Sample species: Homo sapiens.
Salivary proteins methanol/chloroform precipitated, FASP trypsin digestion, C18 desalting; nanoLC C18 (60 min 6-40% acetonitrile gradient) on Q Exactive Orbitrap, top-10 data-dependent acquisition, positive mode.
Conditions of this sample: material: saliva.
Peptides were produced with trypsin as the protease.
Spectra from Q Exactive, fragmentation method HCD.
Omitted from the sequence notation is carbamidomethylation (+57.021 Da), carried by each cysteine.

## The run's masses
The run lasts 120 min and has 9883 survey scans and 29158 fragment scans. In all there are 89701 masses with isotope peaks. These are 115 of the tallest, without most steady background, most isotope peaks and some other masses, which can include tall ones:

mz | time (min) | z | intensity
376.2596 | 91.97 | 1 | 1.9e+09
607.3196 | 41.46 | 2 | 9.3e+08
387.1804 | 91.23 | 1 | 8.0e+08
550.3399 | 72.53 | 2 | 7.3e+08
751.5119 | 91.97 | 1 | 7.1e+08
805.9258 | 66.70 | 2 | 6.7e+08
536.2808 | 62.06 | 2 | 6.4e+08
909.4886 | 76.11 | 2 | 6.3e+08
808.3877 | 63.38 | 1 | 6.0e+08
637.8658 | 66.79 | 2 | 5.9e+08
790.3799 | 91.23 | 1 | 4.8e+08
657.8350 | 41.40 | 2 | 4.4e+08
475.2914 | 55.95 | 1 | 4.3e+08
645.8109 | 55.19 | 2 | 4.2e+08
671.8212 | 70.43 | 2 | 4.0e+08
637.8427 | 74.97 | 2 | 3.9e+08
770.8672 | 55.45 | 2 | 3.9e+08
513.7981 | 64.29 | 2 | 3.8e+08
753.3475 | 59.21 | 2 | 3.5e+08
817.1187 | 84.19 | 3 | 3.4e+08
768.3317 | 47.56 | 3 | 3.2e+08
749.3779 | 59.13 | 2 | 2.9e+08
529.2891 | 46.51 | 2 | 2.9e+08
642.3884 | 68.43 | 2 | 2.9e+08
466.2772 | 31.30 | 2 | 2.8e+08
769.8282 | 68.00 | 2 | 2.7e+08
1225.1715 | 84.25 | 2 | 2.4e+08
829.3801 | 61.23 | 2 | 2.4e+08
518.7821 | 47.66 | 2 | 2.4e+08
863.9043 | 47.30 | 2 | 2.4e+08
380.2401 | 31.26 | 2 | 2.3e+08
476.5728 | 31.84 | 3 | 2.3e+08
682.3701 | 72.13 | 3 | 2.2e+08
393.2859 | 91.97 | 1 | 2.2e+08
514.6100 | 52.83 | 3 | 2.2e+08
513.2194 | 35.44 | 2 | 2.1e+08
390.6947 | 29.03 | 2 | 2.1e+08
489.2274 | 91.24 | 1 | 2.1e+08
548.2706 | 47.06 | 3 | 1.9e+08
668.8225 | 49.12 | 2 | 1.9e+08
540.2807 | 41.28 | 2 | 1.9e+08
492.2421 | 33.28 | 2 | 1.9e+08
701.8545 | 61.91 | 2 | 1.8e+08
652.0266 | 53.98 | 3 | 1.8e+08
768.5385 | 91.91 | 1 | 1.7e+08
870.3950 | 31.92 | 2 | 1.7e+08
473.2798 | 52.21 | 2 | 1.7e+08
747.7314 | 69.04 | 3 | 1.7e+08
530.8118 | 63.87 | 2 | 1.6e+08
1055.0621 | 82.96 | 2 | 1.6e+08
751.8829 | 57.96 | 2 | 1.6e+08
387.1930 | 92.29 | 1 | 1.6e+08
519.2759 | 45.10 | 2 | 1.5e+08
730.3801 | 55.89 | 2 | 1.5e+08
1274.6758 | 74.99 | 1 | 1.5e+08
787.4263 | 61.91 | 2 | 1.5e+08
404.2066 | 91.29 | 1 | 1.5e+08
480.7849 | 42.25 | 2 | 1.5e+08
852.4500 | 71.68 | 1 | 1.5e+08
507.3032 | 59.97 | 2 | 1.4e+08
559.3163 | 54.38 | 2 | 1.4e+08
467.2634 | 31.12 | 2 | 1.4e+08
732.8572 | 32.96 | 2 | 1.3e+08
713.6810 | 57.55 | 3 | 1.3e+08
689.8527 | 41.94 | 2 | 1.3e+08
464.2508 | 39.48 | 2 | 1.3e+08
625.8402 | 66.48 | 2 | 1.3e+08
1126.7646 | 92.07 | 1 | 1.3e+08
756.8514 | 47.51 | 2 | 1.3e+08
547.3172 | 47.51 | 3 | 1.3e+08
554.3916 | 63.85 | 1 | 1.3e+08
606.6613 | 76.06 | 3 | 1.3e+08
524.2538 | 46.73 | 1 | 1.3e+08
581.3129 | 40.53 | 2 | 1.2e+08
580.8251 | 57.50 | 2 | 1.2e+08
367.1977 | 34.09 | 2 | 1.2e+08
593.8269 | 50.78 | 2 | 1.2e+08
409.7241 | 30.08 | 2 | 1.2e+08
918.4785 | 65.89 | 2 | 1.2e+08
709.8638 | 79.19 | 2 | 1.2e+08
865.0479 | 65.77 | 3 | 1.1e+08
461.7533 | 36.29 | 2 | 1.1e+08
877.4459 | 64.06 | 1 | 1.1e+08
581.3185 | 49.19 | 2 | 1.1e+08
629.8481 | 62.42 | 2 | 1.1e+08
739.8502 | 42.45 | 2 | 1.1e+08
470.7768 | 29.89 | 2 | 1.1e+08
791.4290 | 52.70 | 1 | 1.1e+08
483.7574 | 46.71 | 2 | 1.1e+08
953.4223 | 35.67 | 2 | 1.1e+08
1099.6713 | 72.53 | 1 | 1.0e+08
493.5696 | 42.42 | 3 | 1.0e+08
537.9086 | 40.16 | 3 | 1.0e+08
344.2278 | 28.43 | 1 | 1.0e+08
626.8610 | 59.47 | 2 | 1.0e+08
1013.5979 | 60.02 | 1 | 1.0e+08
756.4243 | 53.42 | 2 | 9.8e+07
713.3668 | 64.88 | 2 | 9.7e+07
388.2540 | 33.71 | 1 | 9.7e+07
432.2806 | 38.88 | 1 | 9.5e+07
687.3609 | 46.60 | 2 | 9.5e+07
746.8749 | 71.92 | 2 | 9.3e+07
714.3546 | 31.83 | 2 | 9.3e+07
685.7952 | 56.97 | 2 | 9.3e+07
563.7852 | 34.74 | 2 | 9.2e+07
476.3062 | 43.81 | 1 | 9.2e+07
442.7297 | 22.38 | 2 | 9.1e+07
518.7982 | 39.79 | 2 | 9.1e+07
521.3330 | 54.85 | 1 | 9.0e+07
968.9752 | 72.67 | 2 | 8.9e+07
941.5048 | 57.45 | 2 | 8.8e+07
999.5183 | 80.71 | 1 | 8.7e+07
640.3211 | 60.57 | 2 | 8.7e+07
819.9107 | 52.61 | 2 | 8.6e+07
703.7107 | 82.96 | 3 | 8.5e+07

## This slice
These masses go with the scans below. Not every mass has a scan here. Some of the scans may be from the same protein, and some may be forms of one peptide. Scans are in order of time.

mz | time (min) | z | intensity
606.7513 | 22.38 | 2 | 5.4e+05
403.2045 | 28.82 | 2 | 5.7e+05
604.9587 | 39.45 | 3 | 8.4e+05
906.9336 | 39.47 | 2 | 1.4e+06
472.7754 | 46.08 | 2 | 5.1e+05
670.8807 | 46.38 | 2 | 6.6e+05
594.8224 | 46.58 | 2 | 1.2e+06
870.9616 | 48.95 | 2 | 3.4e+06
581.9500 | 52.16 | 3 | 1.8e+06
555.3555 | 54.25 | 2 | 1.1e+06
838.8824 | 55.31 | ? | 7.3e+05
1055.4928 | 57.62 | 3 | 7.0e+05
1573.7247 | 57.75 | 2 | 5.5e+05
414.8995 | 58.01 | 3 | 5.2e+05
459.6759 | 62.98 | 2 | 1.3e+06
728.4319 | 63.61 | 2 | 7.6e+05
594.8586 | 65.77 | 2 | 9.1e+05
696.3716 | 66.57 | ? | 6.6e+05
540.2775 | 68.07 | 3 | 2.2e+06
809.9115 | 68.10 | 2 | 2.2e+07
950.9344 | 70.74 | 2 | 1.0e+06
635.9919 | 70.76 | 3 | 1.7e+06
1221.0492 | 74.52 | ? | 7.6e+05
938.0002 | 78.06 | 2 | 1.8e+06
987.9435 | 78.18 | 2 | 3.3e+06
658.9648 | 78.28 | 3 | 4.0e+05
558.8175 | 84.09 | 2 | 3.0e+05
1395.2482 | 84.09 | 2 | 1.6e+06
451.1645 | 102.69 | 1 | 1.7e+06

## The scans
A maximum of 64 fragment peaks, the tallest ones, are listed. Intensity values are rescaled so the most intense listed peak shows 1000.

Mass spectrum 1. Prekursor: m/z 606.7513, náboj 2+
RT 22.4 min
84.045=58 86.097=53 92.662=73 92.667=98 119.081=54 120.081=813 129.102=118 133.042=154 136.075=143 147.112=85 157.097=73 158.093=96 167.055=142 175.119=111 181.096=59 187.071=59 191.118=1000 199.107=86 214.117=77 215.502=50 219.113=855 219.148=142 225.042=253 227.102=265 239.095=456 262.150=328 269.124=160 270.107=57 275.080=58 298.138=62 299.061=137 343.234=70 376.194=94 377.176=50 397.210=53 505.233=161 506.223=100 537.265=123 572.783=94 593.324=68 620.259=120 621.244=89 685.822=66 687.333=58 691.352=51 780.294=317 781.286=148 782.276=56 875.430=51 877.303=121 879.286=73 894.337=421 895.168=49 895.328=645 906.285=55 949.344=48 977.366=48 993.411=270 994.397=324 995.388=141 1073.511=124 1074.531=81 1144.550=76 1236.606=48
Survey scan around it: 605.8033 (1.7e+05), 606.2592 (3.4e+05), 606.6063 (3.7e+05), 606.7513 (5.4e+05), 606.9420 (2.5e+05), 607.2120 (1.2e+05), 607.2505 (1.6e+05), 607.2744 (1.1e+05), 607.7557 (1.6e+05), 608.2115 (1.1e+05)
Annotated peaks:
m/z 175.119: y1
m/z 262.150: y2
m/z 377.176: y3
m/z 506.223: y4
m/z 621.244: y5
m/z 781.286: y6
m/z 895.328: y7
m/z 994.397: y8
m/z 219.113: b2
m/z 158.093: y1-NH3
m/z 877.303: y7-H2O
m/z 977.366: y8-NH3
m/z 191.118: a2
m/z 214.117: internal-VN
m/z 275.080: internal-NC
m/z 84.045: immonium E-H2O
m/z 120.081: immonium F
m/z 133.042: immonium C(cam)
Best hit: AFVNCDEN[Deamidated]SR - tentative; or AFVN[Deamidated]CDENSR - speculative
The fragments leave the site open.

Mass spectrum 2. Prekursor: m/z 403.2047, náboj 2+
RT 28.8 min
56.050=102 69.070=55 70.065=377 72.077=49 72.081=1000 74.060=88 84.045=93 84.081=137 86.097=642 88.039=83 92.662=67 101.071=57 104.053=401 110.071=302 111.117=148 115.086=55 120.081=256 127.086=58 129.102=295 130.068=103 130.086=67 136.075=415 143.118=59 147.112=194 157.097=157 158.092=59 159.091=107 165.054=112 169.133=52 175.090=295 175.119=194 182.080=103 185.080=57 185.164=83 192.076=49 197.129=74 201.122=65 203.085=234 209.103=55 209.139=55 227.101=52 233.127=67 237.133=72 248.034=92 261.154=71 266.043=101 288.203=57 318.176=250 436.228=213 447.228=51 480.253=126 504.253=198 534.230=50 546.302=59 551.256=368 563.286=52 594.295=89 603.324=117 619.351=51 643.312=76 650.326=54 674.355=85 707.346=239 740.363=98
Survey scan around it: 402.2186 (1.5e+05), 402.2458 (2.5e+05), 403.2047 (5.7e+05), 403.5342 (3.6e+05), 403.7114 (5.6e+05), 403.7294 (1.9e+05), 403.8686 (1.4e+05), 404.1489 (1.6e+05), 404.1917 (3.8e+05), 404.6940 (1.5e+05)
Annotated peaks:
m/z 147.112: y1
m/z 261.154: y2
m/z 318.176: y3
m/z 504.253: y4
m/z 603.324: y5
m/z 674.355: y6
m/z 203.085: b2
m/z 129.102: y1-H2O
m/z 130.086: y1-NH3
m/z 175.090: a2
m/z 72.081: immonium V
m/z 84.081: immonium K-NH3
m/z 104.053: immonium M
m/z 159.091: immonium W
Best hit: MAVWGNK - firm

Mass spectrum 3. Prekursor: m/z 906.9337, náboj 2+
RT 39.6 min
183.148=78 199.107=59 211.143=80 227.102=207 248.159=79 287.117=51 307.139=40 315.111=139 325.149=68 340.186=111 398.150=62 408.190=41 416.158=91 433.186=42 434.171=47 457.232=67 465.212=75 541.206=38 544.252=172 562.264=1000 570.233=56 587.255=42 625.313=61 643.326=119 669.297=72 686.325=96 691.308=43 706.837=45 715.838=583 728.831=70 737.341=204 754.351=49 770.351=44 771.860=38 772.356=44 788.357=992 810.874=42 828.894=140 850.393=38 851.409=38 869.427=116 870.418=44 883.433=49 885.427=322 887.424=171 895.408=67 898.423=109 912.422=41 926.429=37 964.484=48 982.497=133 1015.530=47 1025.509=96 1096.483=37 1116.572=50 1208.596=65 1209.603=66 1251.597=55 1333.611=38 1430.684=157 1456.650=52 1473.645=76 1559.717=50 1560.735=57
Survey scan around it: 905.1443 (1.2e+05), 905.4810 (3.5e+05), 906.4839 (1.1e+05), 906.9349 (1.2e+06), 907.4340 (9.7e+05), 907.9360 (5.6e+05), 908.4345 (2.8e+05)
Annotated peaks:
m/z 248.159: y2
m/z 408.190: y3
m/z 465.212: y4
m/z 562.264: y5
m/z 691.308: y6
m/z 788.357: y7
m/z 887.424: y8
m/z 1015.530: y9
m/z 1116.572: y10
m/z 1333.611: y12
m/z 1430.684: y13
m/z 715.838: y13²⁺
m/z 1559.717: y14
m/z 828.894: y15²⁺
m/z 926.429: b8
m/z 1025.509: b9
m/z 1251.597: b11
m/z 544.252: y5-H2O
m/z 770.351: y7-H2O
m/z 869.427: y8-H2O
m/z 706.837: y13-H2O²⁺
m/z 771.860: y14-NH3²⁺
m/z 898.423: p-NH3²⁺
m/z 199.107: internal-PE-CO
m/z 227.102: internal-PE
m/z 315.111: internal-PGC
m/z 416.158: internal-PGCT
m/z 541.206: internal-PEPGC
m/z 643.326: internal-PGCTKV
m/z 772.356: y14-NH3²⁺ isotope
Best hit: [Carbamyl]-IPEPGCTKVPEPGCTK - good

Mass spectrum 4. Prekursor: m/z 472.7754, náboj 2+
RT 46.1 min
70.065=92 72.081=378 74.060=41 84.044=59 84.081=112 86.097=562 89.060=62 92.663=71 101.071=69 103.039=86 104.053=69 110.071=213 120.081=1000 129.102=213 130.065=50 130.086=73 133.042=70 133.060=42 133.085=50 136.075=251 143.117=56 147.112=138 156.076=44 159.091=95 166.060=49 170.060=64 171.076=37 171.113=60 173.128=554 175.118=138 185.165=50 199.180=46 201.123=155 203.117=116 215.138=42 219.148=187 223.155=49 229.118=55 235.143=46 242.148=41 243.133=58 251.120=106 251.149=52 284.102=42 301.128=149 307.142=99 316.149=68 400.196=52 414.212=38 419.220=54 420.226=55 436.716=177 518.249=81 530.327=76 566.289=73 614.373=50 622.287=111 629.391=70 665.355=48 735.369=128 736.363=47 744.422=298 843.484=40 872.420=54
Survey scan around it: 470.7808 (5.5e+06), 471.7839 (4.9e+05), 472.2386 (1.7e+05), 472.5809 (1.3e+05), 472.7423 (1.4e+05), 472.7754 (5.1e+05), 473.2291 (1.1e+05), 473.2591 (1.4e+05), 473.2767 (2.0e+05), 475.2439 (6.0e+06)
Annotated peaks:
m/z 175.118: y1
m/z 530.327: y4
m/z 629.391: y5
m/z 744.422: y6
m/z 843.484: y7
m/z 201.123: b2
m/z 316.149: b3
m/z 74.060: a1
m/z 173.128: a2
m/z 72.081: immonium V
m/z 84.044: immonium E-H2O
m/z 86.097: immonium L/I
Best hit: TVDVEILR - fair

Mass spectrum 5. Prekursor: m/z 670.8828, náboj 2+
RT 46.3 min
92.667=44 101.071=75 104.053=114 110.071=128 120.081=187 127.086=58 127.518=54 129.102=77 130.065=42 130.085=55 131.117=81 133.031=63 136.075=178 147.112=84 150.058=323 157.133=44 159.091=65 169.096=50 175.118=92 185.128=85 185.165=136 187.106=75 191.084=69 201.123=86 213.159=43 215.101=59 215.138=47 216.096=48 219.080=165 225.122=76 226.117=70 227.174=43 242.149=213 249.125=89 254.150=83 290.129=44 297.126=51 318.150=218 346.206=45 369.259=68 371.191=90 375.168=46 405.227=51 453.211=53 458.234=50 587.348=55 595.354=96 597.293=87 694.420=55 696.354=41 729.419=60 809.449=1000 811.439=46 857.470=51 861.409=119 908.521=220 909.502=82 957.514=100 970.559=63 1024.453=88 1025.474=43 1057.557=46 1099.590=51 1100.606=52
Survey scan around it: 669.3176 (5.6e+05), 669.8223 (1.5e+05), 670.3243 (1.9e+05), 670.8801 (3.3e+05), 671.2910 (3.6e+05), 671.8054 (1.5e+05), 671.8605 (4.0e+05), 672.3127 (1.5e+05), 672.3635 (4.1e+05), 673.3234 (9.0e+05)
Annotated peaks:
m/z 147.112: y1
m/z 346.206: y3
m/z 587.348: y5
m/z 729.419: y7
m/z 857.470: y8
m/z 970.559: y9
m/z 1099.590: y10
m/z 242.149: b2
m/z 371.191: b3
m/z 129.102: y1-H2O
m/z 130.085: y1-NH3
m/z 201.123: y2-NH3
m/z 225.122: b2-NH3
m/z 101.071: immonium Q
Best hit: LQELQAALQQAK - good

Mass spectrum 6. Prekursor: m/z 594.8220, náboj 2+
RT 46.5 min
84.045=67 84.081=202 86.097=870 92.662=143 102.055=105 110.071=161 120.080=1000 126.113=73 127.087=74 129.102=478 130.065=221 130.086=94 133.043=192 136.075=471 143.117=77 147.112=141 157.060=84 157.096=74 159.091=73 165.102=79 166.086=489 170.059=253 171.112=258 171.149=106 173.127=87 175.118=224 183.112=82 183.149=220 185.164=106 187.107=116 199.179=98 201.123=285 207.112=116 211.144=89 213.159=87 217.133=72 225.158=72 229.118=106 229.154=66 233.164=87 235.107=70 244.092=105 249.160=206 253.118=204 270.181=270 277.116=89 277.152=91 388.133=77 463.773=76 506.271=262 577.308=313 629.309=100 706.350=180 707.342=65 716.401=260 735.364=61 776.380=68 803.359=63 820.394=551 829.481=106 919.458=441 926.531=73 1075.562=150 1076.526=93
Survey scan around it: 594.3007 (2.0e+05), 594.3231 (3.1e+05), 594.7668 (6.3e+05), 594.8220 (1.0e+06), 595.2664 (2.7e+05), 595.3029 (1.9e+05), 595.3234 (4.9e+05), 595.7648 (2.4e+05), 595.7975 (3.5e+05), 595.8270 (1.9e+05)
Annotated peaks:
m/z 175.118: y1
m/z 506.271: y4
m/z 577.308: y5
m/z 706.350: y6
m/z 820.394: y7
m/z 919.458: y8
m/z 171.112: b2
m/z 270.181: b3
m/z 803.359: y7-NH3
m/z 143.117: a2
m/z 84.045: immonium E-H2O
m/z 86.097: immonium L/I
m/z 102.055: immonium E
m/z 120.080: immonium F
Best hit: IGVVNEAPFSR - firm

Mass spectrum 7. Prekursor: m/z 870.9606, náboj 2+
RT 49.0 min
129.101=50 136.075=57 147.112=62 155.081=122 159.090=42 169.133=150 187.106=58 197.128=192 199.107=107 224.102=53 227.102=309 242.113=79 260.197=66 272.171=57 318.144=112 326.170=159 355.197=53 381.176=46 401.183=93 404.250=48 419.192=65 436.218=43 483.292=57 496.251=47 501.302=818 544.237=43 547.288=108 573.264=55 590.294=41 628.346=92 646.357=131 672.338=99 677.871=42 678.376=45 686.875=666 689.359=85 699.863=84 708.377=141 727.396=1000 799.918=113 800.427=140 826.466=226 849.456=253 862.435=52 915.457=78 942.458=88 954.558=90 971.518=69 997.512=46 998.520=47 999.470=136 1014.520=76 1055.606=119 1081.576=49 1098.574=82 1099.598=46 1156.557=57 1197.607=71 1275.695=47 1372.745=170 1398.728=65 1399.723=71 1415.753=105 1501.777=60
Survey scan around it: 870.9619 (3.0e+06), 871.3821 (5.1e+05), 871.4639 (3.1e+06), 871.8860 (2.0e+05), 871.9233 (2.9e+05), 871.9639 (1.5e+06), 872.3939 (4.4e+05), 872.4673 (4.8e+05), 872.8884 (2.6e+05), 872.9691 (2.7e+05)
Annotated peaks: none made
Best hit: unknown

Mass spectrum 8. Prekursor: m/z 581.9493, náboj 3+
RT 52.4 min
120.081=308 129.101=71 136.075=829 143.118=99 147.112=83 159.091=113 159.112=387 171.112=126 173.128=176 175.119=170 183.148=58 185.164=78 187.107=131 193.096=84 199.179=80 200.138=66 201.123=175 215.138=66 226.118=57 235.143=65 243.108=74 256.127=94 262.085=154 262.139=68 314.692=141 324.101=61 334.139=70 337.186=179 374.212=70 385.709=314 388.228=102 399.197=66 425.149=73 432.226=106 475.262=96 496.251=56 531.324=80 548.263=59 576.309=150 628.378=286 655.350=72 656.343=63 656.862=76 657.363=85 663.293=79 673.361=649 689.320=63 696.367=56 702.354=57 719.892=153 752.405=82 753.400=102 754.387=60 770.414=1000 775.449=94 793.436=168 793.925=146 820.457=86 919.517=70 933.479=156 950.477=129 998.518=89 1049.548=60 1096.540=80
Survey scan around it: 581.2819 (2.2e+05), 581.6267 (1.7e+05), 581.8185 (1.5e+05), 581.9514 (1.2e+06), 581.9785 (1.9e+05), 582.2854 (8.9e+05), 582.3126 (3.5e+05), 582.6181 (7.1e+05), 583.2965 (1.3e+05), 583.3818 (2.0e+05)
Annotated peaks:
m/z 175.119: y1
m/z 388.228: y3
m/z 475.262: y4
m/z 576.309: y5
m/z 673.361: y6
m/z 337.186: y6²⁺
m/z 770.414: y7
m/z 385.709: y7²⁺
m/z 933.479: y8
m/z 1096.540: y9
m/z 187.107: b2
m/z 655.350: y6-H2O
m/z 752.405: y7-H2O
m/z 256.127: b3-H2O
m/z 159.112: a2
m/z 173.128: internal-SI-CO
m/z 201.123: internal-SI
m/z 215.138: internal-IT
m/z 262.085: internal-TC
m/z 324.101: internal-CY
m/z 425.149: internal-TCY
m/z 136.075: immonium Y
Best hit: SVSITCYYPPTSVNR - firm

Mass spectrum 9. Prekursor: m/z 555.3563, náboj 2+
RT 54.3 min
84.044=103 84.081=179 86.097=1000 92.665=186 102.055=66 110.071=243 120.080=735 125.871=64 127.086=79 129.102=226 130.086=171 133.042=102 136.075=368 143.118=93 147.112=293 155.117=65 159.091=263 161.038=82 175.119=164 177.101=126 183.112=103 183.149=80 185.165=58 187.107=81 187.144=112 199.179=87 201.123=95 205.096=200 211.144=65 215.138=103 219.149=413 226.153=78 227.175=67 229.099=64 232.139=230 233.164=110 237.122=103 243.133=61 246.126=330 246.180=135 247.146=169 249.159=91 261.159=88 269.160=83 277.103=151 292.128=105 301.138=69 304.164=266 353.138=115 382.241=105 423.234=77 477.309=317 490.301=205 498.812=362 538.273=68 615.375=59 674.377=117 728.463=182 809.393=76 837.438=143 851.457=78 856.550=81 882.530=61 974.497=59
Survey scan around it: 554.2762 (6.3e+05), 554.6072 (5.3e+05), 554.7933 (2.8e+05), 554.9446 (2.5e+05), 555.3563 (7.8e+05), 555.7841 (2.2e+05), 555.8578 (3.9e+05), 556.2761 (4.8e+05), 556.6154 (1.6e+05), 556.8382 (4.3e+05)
Annotated peaks:
m/z 147.112: y1
m/z 246.180: y2
m/z 615.375: y5
m/z 728.463: y6
m/z 498.812: y8²⁺
m/z 211.144: b2
m/z 382.241: b3
m/z 129.102: y1-H2O
m/z 130.086: y1-NH3
m/z 882.530: y7-NH3
m/z 490.301: y8-NH3²⁺
m/z 183.149: a2
m/z 84.044: immonium Q-NH3
m/z 84.081: immonium K-NH3
m/z 86.097: immonium L/I
Best hit: IPK[Carbamyl]IQQLVK - good

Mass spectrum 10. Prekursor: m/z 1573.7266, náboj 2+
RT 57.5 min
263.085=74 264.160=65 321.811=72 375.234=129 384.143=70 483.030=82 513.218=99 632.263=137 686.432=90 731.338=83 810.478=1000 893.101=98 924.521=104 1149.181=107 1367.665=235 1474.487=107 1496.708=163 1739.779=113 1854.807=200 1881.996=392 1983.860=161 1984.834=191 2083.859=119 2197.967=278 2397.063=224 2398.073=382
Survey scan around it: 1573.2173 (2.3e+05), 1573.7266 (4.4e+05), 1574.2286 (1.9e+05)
Annotated peaks:
m/z 375.234: y3
m/z 810.478: y7
m/z 924.521: y8
m/z 1367.665: y12
m/z 1496.708: y13
m/z 1739.779: y15
m/z 1854.807: y16
m/z 1983.860: y17
m/z 632.263: b7-H2O
m/z 731.338: b8-H2O
Best hit: SAMSTATVTVNVEDQDEGPECNPPIQTVR as its M+1 isotope - fair; or SAMSTATVTVN[Deamidated]VEDQDEGPECNPPIQTVR - speculative
The 1 Da shift has two readings: isotope or deamidation.

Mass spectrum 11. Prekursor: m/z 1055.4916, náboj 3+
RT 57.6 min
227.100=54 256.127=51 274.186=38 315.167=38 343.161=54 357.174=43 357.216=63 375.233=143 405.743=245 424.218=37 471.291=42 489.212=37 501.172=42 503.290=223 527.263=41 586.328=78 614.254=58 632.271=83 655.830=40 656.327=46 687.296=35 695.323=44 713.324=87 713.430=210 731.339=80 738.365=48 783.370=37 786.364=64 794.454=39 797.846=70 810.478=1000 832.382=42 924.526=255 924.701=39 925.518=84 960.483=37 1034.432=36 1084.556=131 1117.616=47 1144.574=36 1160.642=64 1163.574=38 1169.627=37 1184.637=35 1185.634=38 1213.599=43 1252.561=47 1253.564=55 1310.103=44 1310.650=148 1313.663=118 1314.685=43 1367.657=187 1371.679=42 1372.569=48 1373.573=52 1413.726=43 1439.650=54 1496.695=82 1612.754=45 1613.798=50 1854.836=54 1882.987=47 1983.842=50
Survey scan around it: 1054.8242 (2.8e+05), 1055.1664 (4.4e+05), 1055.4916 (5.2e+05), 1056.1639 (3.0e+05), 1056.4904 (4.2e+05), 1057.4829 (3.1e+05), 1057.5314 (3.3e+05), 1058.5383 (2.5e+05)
Annotated peaks:
m/z 274.186: y2
m/z 375.233: y3
m/z 503.290: y4
m/z 713.430: y6
m/z 357.216: y6²⁺
m/z 810.478: y7
m/z 405.743: y7²⁺
m/z 924.526: y8
m/z 1084.556: y9
m/z 1213.599: y10
m/z 1310.650: y11
m/z 655.830: y11²⁺
m/z 1367.657: y12
m/z 1496.695: y13
m/z 1854.836: y16
m/z 1983.842: y17
m/z 797.846: y14-NH3²⁺
m/z 227.100: internal-PE
m/z 315.167: internal-TVN
m/z 343.161: internal-NVE
m/z 501.172: internal-PECN
m/z 656.327: y11²⁺ isotope
Best hit: SAM[Oxidation]STATVTVNVEDQDEGPECNPPIQTVR as its M+3 isotope - good

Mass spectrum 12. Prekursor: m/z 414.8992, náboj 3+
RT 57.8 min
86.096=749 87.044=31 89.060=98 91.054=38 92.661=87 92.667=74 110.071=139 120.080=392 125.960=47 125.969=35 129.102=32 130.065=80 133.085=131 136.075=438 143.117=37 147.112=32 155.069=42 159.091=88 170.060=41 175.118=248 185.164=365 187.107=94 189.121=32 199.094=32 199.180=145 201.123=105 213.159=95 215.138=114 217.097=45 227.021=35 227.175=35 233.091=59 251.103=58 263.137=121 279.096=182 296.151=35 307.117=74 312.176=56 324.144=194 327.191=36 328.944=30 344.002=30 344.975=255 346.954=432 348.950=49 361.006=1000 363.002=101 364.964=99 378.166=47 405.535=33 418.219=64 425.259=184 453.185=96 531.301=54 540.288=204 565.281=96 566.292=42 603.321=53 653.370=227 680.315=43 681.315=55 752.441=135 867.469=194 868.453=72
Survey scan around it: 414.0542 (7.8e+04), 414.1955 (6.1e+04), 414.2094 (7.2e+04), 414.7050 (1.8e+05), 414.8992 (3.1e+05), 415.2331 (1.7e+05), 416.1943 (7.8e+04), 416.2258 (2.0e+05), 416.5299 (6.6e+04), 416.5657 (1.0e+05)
Annotated peaks:
m/z 175.118: y1
m/z 312.176: y2
m/z 425.259: y3
m/z 540.288: y4
m/z 653.370: y5
m/z 327.191: y5²⁺
m/z 752.441: y6
m/z 867.469: y7
m/z 213.159: b2
m/z 185.164: a2
m/z 378.166: internal-VYD
m/z 86.096: immonium L/I
m/z 110.071: immonium H
m/z 136.075: immonium Y
Best hit: LVYDVLDLHR - firm

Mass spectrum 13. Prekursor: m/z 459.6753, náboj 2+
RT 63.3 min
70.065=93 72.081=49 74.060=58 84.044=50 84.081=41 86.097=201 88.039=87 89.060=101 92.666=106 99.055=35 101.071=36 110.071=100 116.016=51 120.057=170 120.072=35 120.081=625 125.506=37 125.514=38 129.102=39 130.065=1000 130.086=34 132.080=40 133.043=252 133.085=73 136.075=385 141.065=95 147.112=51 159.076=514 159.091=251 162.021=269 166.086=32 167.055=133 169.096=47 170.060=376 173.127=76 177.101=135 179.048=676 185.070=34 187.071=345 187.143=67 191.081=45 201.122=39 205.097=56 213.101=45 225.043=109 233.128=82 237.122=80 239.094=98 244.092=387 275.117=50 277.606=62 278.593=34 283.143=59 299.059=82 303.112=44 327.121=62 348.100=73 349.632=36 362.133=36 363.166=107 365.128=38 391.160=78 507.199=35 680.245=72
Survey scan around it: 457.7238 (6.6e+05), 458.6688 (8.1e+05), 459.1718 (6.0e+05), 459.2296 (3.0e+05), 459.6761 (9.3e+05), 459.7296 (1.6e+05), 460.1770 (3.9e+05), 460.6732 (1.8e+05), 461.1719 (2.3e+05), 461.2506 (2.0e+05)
Annotated peaks:
m/z 179.048: y1
m/z 365.128: y2
m/z 187.071: b2
m/z 244.092: b3
m/z 391.160: b4
m/z 88.039: a1
m/z 159.076: a2
m/z 363.166: a4
m/z 120.081: immonium F
m/z 133.043: immonium C(cam)
m/z 136.075: immonium Y
m/z 159.091: immonium W
Best hit: DAGFYWC - good

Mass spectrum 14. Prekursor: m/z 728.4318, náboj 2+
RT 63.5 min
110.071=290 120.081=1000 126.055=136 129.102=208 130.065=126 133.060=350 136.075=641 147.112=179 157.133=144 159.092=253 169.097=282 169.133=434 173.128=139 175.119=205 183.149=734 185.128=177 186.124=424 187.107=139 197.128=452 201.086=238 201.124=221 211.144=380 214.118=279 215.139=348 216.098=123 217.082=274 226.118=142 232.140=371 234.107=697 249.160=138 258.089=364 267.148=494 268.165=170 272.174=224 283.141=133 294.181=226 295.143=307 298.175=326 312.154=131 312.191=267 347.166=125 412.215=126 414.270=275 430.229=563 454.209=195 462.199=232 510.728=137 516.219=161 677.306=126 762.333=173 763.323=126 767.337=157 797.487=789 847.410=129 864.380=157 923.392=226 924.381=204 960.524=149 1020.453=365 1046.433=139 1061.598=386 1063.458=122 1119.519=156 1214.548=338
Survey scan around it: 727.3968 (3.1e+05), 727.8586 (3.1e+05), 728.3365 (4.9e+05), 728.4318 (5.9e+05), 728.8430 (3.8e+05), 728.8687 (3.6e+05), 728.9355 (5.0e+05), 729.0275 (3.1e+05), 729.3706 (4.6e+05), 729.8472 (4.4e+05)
Annotated peaks:
m/z 147.112: y1
m/z 797.487: y8
m/z 1061.598: y10
m/z 185.128: b2
m/z 129.102: y1-H2O
m/z 201.124: y2-NH3
m/z 157.133: a2
m/z 136.075: immonium Y
Best hit: LAPITYPQGLALAK - good

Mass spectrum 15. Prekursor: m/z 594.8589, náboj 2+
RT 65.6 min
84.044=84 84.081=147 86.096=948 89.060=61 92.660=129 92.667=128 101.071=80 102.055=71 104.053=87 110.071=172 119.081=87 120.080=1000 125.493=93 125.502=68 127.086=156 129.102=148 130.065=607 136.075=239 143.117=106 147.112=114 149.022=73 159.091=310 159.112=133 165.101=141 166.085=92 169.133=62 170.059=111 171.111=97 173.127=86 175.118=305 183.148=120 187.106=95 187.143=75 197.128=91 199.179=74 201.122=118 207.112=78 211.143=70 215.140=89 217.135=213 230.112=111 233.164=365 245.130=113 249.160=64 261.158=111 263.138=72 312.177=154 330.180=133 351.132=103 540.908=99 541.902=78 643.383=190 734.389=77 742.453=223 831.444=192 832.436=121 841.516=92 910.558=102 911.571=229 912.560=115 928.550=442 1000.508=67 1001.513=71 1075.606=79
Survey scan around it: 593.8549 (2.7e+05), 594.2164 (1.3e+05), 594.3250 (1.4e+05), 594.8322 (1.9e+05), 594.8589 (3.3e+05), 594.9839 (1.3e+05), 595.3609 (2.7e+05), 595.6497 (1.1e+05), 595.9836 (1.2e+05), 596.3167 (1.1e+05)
Annotated peaks:
m/z 175.118: y1
m/z 643.383: y5
m/z 742.453: y6
m/z 841.516: y7
m/z 928.550: y8
m/z 1075.606: y9
m/z 261.158: b2
m/z 330.180: b3-H2O
m/z 233.164: a2
m/z 84.044: immonium Q-NH3
m/z 86.096: immonium L/I
m/z 101.071: immonium Q
m/z 120.080: immonium F
Best hit: LFSVVINQLR - firm

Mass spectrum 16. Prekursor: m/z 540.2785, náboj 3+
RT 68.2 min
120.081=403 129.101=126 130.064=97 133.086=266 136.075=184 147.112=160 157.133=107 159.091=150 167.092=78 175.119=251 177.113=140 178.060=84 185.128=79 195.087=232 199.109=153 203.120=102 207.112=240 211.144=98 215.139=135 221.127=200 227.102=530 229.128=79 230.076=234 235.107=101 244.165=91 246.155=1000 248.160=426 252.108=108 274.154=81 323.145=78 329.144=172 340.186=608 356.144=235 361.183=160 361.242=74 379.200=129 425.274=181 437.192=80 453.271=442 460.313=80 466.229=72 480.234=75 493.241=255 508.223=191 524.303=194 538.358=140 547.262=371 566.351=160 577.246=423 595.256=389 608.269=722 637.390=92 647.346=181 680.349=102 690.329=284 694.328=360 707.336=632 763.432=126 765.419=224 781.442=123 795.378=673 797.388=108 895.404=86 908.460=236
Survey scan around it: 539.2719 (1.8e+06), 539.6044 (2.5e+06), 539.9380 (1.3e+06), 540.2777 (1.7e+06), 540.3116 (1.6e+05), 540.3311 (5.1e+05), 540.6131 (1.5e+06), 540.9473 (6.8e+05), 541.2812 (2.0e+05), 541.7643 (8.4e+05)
Annotated peaks:
m/z 147.112: y1
m/z 248.160: y2
m/z 379.200: y3
m/z 493.241: y4
m/z 608.269: y5
m/z 707.336: y6
m/z 895.404: y8
m/z 211.144: b2
m/z 340.186: b3
m/z 453.271: b4
m/z 566.351: b5
m/z 637.390: b6
m/z 781.442: b8
m/z 129.101: y1-H2O
m/z 763.432: b8-H2O
m/z 425.274: a4
m/z 538.358: a5
m/z 329.144: internal-VDN
m/z 524.303: internal-PELLA
Best hit: IPELLASGMVDNMTK - firm
Probable co-eluting peptide: GHGAGGASILTFWDAR/3 at m/z 539.27, with y1 175.119, b2 195.087, y2 246.155, b3 252.108, b4 323.145, y3 361.183, b7 508.223, y4 547.262, b8 595.256, y5 694.328, y6 795.378, y7 908.460

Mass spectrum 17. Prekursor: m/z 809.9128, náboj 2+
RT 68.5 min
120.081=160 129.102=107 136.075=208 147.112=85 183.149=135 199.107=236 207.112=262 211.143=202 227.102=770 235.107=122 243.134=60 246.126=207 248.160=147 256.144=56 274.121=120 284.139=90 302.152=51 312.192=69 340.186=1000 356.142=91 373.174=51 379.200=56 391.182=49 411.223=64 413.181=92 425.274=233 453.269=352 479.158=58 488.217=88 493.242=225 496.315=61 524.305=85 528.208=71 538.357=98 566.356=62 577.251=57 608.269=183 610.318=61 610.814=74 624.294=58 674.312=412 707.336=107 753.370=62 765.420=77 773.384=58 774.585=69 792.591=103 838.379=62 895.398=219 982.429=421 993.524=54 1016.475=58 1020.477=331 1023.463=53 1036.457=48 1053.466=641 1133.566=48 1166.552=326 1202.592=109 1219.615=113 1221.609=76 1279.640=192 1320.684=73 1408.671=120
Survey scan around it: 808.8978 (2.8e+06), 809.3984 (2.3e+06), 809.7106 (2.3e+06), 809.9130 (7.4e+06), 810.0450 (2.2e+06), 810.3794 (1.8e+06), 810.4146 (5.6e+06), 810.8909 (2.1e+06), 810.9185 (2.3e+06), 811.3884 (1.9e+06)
The same neutral mass as scan 16, in a different charge state and at about the same time. Shared peaks include scan 16's b5, y1, y2, y3, y4, y5, y6 and y8.
Annotated peaks:
m/z 147.112: y1
m/z 248.160: y2
m/z 379.200: y3
m/z 493.242: y4
m/z 608.269: y5
m/z 707.336: y6
m/z 838.379: y7
m/z 895.398: y8
m/z 982.429: y9
m/z 1053.466: y10
m/z 1166.552: y11
m/z 1279.640: y12
m/z 1408.671: y13
m/z 753.370: y14²⁺
m/z 211.143: b2
m/z 340.186: b3
m/z 453.269: b4
m/z 566.356: b5
m/z 129.102: y1-H2O
m/z 183.149: a2
m/z 312.192: a3
m/z 425.274: a4
m/z 538.357: a5
m/z 199.107: internal-PE-CO
m/z 227.102: internal-PE
m/z 243.134: internal-EL
m/z 524.305: internal-PELLA
Best hit: IPELLASGMVDNMTK - firm

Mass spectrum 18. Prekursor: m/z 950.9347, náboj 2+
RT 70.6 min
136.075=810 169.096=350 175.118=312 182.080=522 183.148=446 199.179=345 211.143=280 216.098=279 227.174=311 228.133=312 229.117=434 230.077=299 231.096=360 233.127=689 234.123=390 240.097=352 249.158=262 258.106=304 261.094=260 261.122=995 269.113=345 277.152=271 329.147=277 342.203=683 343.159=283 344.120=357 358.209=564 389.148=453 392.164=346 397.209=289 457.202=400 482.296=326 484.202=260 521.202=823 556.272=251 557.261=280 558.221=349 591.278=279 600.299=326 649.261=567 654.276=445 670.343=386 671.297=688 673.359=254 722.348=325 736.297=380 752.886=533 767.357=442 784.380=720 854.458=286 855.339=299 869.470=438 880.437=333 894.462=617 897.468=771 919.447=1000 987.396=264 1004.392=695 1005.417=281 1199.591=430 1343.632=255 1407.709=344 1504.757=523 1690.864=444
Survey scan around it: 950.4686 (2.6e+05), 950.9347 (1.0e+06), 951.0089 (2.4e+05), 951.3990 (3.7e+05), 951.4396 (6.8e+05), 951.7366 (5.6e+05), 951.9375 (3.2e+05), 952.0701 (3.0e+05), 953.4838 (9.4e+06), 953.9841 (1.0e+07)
Annotated peaks:
m/z 182.080: y1
m/z 269.113: y2
m/z 484.202: y4
m/z 1004.392: y8
m/z 227.174: b2
m/z 342.203: b3
m/z 670.343: b6
m/z 784.380: b7
m/z 897.468: b8
m/z 767.357: b7-NH3
m/z 880.437: b8-NH3
m/z 199.179: a2
m/z 869.470: a8
m/z 329.147: internal-DVN
m/z 343.159: internal-DNI
m/z 344.120: internal-NDN
m/z 389.148: internal-MEQ
m/z 392.164: internal-PYM
m/z 457.202: internal-NDNI
m/z 521.202: internal-PYME
m/z 649.261: internal-PYMEQ
m/z 736.297: internal-PYMEQS
m/z 136.075: immonium Y
Best hit: ILDVNDNIPYMEQSSY - firm

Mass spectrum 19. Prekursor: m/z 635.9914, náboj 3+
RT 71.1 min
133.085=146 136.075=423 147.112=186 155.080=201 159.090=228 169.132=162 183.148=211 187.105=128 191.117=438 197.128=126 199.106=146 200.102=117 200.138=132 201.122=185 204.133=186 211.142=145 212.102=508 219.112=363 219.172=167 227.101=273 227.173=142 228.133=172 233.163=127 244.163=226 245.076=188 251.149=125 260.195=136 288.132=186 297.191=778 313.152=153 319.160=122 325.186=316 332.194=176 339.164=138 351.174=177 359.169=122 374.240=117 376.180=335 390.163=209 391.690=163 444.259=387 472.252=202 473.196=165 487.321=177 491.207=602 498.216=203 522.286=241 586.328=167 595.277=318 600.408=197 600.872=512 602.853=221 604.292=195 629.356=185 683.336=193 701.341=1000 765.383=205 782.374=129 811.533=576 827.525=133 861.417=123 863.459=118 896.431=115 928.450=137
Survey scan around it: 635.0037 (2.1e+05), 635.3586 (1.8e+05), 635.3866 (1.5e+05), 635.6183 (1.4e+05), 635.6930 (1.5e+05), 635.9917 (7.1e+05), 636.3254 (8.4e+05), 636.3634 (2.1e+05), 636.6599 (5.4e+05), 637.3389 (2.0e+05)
Annotated peaks:
m/z 147.112: y1
m/z 244.163: y2
m/z 629.356: y6
m/z 863.459: y8
m/z 251.149: b2
m/z 595.277: b5
m/z 765.383: b7
m/z 896.431: b8
Best hit: HITDQIGMFSFTGLNPK - fair

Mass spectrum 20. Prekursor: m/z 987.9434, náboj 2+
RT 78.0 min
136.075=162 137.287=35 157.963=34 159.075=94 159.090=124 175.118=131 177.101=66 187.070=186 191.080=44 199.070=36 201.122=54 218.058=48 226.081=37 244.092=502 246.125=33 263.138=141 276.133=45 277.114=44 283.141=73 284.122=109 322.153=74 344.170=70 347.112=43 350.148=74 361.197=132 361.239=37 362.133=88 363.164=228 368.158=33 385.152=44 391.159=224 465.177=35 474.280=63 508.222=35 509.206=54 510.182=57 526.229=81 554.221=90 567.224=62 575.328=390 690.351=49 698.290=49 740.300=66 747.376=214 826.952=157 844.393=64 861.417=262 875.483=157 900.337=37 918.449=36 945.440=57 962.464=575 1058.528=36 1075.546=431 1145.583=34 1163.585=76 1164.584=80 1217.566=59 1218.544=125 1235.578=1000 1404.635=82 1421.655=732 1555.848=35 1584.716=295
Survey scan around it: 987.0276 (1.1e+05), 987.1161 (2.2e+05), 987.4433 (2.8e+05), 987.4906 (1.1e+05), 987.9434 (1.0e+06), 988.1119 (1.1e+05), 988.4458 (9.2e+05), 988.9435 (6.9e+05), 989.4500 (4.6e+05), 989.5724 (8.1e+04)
Relative to scan 13, this peptide measures about 1056.54 Da heavier. Shared peaks include that scan's b2, b3 and b4. Moved by the same mass: that scan's y1 to 1235.578 (y10 here), y2 to 1421.655 (y11 here).
Annotated peaks:
m/z 175.118: y1
m/z 361.197: y2
m/z 474.280: y3
m/z 575.328: y4
m/z 690.351: y5
m/z 747.376: y6
m/z 861.417: y7
m/z 962.464: y8
m/z 1075.546: y9
m/z 1235.578: y10
m/z 1421.655: y11
m/z 1584.716: y12
m/z 187.070: b2
m/z 244.092: b3
m/z 391.159: b4
m/z 554.221: b5
m/z 740.300: b6
m/z 900.337: b7
m/z 344.170: y2-NH3
m/z 844.393: y7-NH3
m/z 945.440: y8-NH3
m/z 1058.528: y9-NH3
m/z 1217.566: y10-H2O
m/z 1218.544: y10-NH3
m/z 1404.635: y11-NH3
m/z 226.081: b3-H2O
m/z 159.075: a2
m/z 363.164: a4
m/z 526.229: a5
m/z 276.133: internal-AGF
m/z 322.153: internal-YW-CO
m/z 350.148: internal-YW
m/z 368.158: internal-GFY
m/z 136.075: immonium Y
m/z 159.090: immonium W
Best hit: DAGFYWCLTNGDTLWR - firm

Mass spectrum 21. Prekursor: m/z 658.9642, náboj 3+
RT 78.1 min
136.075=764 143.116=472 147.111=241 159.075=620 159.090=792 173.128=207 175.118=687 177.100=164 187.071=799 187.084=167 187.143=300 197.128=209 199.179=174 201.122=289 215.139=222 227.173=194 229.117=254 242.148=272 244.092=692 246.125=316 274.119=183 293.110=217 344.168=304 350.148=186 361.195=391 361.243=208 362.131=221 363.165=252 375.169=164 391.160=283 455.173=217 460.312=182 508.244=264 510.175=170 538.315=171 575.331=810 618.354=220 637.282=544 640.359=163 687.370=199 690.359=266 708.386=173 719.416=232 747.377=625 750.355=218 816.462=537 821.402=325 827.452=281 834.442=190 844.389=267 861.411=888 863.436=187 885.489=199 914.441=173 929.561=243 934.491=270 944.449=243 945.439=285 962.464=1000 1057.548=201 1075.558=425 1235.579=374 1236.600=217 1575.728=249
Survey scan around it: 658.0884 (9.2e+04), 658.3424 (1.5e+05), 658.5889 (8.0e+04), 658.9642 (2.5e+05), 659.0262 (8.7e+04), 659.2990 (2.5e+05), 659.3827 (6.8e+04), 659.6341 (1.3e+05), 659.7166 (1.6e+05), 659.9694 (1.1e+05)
The same neutral mass as scan 20, in a different charge state and at about the same time. The peaks in common include that scan's y2, y4, y5, y6, y7, y8, y9 and y10.
Annotated peaks:
m/z 175.118: y1
m/z 361.195: y2
m/z 575.331: y4
m/z 690.359: y5
m/z 747.377: y6
m/z 861.411: y7
m/z 962.464: y8
m/z 1075.558: y9
m/z 1235.579: y10
m/z 187.071: b2
m/z 244.092: b3
m/z 391.160: b4
m/z 344.168: y2-NH3
m/z 844.389: y7-NH3
m/z 944.449: y8-H2O
m/z 945.439: y8-NH3
m/z 1057.548: y9-H2O
m/z 159.075: a2
m/z 363.165: a4
m/z 187.143: internal-LT-CO
m/z 197.128: internal-LT-H2O
m/z 215.139: internal-LT
m/z 246.125: internal-CL-CO
m/z 274.119: internal-CL
m/z 350.148: internal-YW
m/z 375.169: internal-CLT
m/z 510.175: internal-YWC
m/z 136.075: immonium Y
m/z 159.090: immonium W
Best hit: DAGFYWCLTNGDTLWR - firm

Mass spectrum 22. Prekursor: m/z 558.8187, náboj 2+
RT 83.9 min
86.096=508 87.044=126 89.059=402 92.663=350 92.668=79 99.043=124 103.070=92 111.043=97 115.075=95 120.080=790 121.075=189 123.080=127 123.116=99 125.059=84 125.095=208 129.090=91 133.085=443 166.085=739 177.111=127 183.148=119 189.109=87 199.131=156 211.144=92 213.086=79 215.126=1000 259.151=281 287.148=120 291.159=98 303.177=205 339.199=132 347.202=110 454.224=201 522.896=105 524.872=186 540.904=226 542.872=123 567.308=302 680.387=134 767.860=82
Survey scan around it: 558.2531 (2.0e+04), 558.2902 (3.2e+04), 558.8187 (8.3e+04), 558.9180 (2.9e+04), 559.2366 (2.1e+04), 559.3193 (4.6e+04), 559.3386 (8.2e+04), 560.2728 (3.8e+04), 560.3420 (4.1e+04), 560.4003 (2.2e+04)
Annotated peaks:
m/z 166.085: y1
m/z 211.144: b2
m/z 567.308: b5
m/z 680.387: b6
m/z 183.148: a2
m/z 86.096: immonium L/I
m/z 120.080: immonium F
Best hit: LPIQDILSAF - fair

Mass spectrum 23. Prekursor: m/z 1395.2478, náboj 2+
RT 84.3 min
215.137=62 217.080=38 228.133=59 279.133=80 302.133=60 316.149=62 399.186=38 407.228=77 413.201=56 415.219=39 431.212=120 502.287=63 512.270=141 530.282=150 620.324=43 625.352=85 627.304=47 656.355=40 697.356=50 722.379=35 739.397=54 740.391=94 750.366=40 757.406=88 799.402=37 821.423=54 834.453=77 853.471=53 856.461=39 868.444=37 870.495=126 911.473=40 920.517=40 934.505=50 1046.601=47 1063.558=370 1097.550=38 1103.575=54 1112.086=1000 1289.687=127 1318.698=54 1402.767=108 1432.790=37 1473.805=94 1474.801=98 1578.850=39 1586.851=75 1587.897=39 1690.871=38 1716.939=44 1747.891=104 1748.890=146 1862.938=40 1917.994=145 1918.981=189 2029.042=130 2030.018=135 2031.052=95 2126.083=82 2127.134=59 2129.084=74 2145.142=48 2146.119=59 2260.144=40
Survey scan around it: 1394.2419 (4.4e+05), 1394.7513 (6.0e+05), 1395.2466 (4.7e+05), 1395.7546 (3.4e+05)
Annotated peaks:
m/z 821.423: y7
m/z 934.505: y8
m/z 1063.558: y9
m/z 1716.939: y15
m/z 217.080: b2
m/z 431.212: b4
m/z 413.201: b4-H2O
Best hit: SEITDLRRTIQGLEIELQSQLSMK as its M+1 isotope - tentative

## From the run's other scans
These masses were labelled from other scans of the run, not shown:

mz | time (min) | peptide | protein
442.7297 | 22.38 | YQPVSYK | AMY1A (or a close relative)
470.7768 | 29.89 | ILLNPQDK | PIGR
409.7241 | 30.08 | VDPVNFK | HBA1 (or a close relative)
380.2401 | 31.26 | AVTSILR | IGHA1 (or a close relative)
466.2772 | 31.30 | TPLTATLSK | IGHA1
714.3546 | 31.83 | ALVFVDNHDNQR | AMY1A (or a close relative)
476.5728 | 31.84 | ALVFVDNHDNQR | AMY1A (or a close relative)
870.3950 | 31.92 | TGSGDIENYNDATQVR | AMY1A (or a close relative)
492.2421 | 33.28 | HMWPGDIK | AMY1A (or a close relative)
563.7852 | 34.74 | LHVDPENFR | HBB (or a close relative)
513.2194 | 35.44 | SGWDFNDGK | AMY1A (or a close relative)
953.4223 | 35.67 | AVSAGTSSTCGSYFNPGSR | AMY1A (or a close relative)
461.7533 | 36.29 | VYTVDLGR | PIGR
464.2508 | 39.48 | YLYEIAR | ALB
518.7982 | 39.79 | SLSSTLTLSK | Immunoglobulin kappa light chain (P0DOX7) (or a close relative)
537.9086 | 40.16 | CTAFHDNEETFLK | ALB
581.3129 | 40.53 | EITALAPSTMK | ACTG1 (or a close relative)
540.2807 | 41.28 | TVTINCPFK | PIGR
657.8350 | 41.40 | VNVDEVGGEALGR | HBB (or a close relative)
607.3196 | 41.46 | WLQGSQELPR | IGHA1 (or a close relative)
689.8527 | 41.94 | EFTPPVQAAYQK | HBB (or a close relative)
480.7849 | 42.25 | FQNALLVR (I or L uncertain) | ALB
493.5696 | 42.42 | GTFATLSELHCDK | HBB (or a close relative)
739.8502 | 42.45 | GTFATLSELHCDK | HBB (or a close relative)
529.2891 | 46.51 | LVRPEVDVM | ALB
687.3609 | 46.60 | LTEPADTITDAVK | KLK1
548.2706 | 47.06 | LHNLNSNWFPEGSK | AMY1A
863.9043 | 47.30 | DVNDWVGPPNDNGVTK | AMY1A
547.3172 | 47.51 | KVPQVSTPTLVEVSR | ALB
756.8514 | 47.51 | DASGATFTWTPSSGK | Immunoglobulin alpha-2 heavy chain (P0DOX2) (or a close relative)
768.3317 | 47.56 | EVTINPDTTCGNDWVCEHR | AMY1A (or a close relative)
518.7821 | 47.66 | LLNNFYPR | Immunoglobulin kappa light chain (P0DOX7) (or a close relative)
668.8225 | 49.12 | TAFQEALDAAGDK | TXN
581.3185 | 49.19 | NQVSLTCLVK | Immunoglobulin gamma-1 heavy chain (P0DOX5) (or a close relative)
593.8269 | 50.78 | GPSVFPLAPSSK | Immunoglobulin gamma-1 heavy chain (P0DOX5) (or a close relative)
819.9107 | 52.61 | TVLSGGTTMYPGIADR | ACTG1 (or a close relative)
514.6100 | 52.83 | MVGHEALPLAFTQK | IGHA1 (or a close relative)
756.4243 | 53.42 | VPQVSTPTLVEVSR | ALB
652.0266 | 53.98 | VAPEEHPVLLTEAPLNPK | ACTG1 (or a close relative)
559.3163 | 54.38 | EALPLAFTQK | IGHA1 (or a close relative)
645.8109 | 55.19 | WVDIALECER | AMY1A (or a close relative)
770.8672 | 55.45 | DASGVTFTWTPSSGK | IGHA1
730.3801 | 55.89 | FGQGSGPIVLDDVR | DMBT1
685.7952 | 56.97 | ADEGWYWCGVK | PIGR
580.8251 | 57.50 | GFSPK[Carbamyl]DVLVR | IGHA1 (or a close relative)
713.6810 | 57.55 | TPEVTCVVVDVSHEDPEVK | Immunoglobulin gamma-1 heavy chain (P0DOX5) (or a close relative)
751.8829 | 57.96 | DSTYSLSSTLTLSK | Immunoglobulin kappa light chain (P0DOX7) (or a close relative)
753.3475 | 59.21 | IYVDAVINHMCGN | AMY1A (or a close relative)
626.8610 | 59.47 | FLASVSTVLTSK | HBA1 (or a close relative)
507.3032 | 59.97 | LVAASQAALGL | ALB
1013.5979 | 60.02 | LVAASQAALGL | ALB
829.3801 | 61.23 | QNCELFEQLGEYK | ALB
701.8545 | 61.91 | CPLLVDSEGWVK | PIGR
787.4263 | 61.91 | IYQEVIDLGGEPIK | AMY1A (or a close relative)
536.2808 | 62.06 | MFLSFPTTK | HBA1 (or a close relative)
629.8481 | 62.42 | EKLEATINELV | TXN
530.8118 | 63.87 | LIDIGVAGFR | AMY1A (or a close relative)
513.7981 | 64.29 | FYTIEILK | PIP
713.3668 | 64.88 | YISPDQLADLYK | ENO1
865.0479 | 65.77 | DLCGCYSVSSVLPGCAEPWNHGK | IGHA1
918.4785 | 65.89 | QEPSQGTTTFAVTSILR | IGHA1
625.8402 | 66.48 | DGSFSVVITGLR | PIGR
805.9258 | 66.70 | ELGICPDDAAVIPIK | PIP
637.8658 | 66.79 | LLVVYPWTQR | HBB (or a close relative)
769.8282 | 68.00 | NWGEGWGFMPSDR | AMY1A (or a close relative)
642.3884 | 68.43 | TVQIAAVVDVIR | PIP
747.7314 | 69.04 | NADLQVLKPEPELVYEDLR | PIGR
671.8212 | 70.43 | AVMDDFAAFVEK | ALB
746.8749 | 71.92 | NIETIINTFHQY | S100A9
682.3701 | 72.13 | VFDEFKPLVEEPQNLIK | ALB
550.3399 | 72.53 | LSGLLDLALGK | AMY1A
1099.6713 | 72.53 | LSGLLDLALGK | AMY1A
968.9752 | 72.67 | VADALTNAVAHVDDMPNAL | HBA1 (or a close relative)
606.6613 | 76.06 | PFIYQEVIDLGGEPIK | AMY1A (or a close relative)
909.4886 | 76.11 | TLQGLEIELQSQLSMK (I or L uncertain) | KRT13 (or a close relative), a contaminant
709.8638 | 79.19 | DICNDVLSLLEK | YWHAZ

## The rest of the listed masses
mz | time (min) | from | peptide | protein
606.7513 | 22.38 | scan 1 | AFVNCDEN[Deamidated]SR (site uncertain) | PIGR
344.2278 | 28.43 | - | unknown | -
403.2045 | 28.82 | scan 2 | MAVWGNK | GSTM1 (or a close relative)
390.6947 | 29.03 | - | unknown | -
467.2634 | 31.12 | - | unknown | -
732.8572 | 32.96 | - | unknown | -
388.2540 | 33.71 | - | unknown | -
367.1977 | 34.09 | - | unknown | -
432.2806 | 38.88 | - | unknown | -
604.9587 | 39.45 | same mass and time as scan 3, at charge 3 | [Carbamyl]-IPEPGCTKVPEPGCTK | SPRR3
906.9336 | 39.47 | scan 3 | [Carbamyl]-IPEPGCTKVPEPGCTK | SPRR3
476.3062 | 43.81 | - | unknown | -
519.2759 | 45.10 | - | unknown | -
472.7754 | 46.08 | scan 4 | TVDVEILR (uncertain) | DSC2, if the peptide is right
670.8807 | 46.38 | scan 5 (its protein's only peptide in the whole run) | LQELQAALQQAK | KRT3 (or a close relative), a contaminant (rests on one peptide)
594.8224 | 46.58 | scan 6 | IGVVNEAPFSR | DSC2
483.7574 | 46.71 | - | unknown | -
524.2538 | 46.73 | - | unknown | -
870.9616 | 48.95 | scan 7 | unknown | -
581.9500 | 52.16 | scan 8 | SVSITCYYPPTSVNR | PIGR
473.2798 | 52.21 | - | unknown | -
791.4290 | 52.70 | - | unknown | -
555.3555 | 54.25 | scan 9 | IPK[Carbamyl]IQQLVK | HSPA5
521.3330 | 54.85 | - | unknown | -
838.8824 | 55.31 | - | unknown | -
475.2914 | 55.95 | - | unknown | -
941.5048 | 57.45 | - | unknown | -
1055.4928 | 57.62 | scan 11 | SAM[Oxidation]STATVTVNVEDQDEGPECNPPIQTVR as its M+3 isotope | DSC2
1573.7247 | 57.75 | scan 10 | SAMSTATVTVNVEDQDEGPECNPPIQTVR as its M+1 isotope (uncertain) | DSC2
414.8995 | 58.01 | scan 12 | LVYDVLDLHR | GSTM1
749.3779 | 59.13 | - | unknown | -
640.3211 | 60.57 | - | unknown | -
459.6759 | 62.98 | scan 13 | DAGFYWC | PIGR
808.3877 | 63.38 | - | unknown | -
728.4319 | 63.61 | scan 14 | LAPITYPQGLALAK | RAC2
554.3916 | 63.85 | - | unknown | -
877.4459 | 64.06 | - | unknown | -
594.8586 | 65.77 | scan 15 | LFSVVINQLR | PIGR
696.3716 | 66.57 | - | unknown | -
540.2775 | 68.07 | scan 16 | IPELLASGMVDNMTK | SERPINB1
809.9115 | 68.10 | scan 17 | IPELLASGMVDNMTK | SERPINB1
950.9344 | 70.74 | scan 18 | ILDVNDNIPYMEQSSY | DSG1, a contaminant
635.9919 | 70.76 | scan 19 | HITDQIGMFSFTGLNPK (uncertain) | GOT1, if the peptide is right
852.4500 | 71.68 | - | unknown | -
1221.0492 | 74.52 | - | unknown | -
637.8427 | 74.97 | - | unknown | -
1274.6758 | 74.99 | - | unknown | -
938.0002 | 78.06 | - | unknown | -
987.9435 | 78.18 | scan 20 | DAGFYWCLTNGDTLWR | PIGR
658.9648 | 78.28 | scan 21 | DAGFYWCLTNGDTLWR | PIGR
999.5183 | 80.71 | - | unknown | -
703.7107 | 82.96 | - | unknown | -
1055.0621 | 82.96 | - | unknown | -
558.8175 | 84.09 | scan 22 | LPIQDILSAF (uncertain) | PROM1, if the peptide is right
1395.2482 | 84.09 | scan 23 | SEITDLRRTIQGLEIELQSQLSMK as its M+1 isotope (uncertain) | -
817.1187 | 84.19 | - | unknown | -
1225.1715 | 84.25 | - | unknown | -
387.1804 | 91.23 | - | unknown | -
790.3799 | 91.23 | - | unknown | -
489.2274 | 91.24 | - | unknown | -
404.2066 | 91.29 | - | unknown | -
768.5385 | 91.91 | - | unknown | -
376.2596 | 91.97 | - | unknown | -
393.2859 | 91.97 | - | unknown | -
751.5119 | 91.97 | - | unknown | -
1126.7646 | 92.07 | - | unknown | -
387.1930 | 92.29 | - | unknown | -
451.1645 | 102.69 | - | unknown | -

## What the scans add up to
- Scans 1, 8, 13, 15, 20 and 21: 5 peptides of Polymeric immunoglobulin receptor (PIGR, P01833). These scans cover residues 35-49, 202-211, 435-450 and 516-525 of its 764 residues.
- Scans 2 and 12: 2 peptides of Glutathione S-transferase Mu 1 (GSTM1, P09488). These scans cover residues 159-168 and 212-218 of its 218 residues. 1 of the peptides could also come from a close relative.
- Scans 6, 10 and 11: 2 peptides of Desmocollin-2 (DSC2, Q02487). These scans cover residues 435-445 and 451-479 of its 901 residues. Scan 4 may belong here too.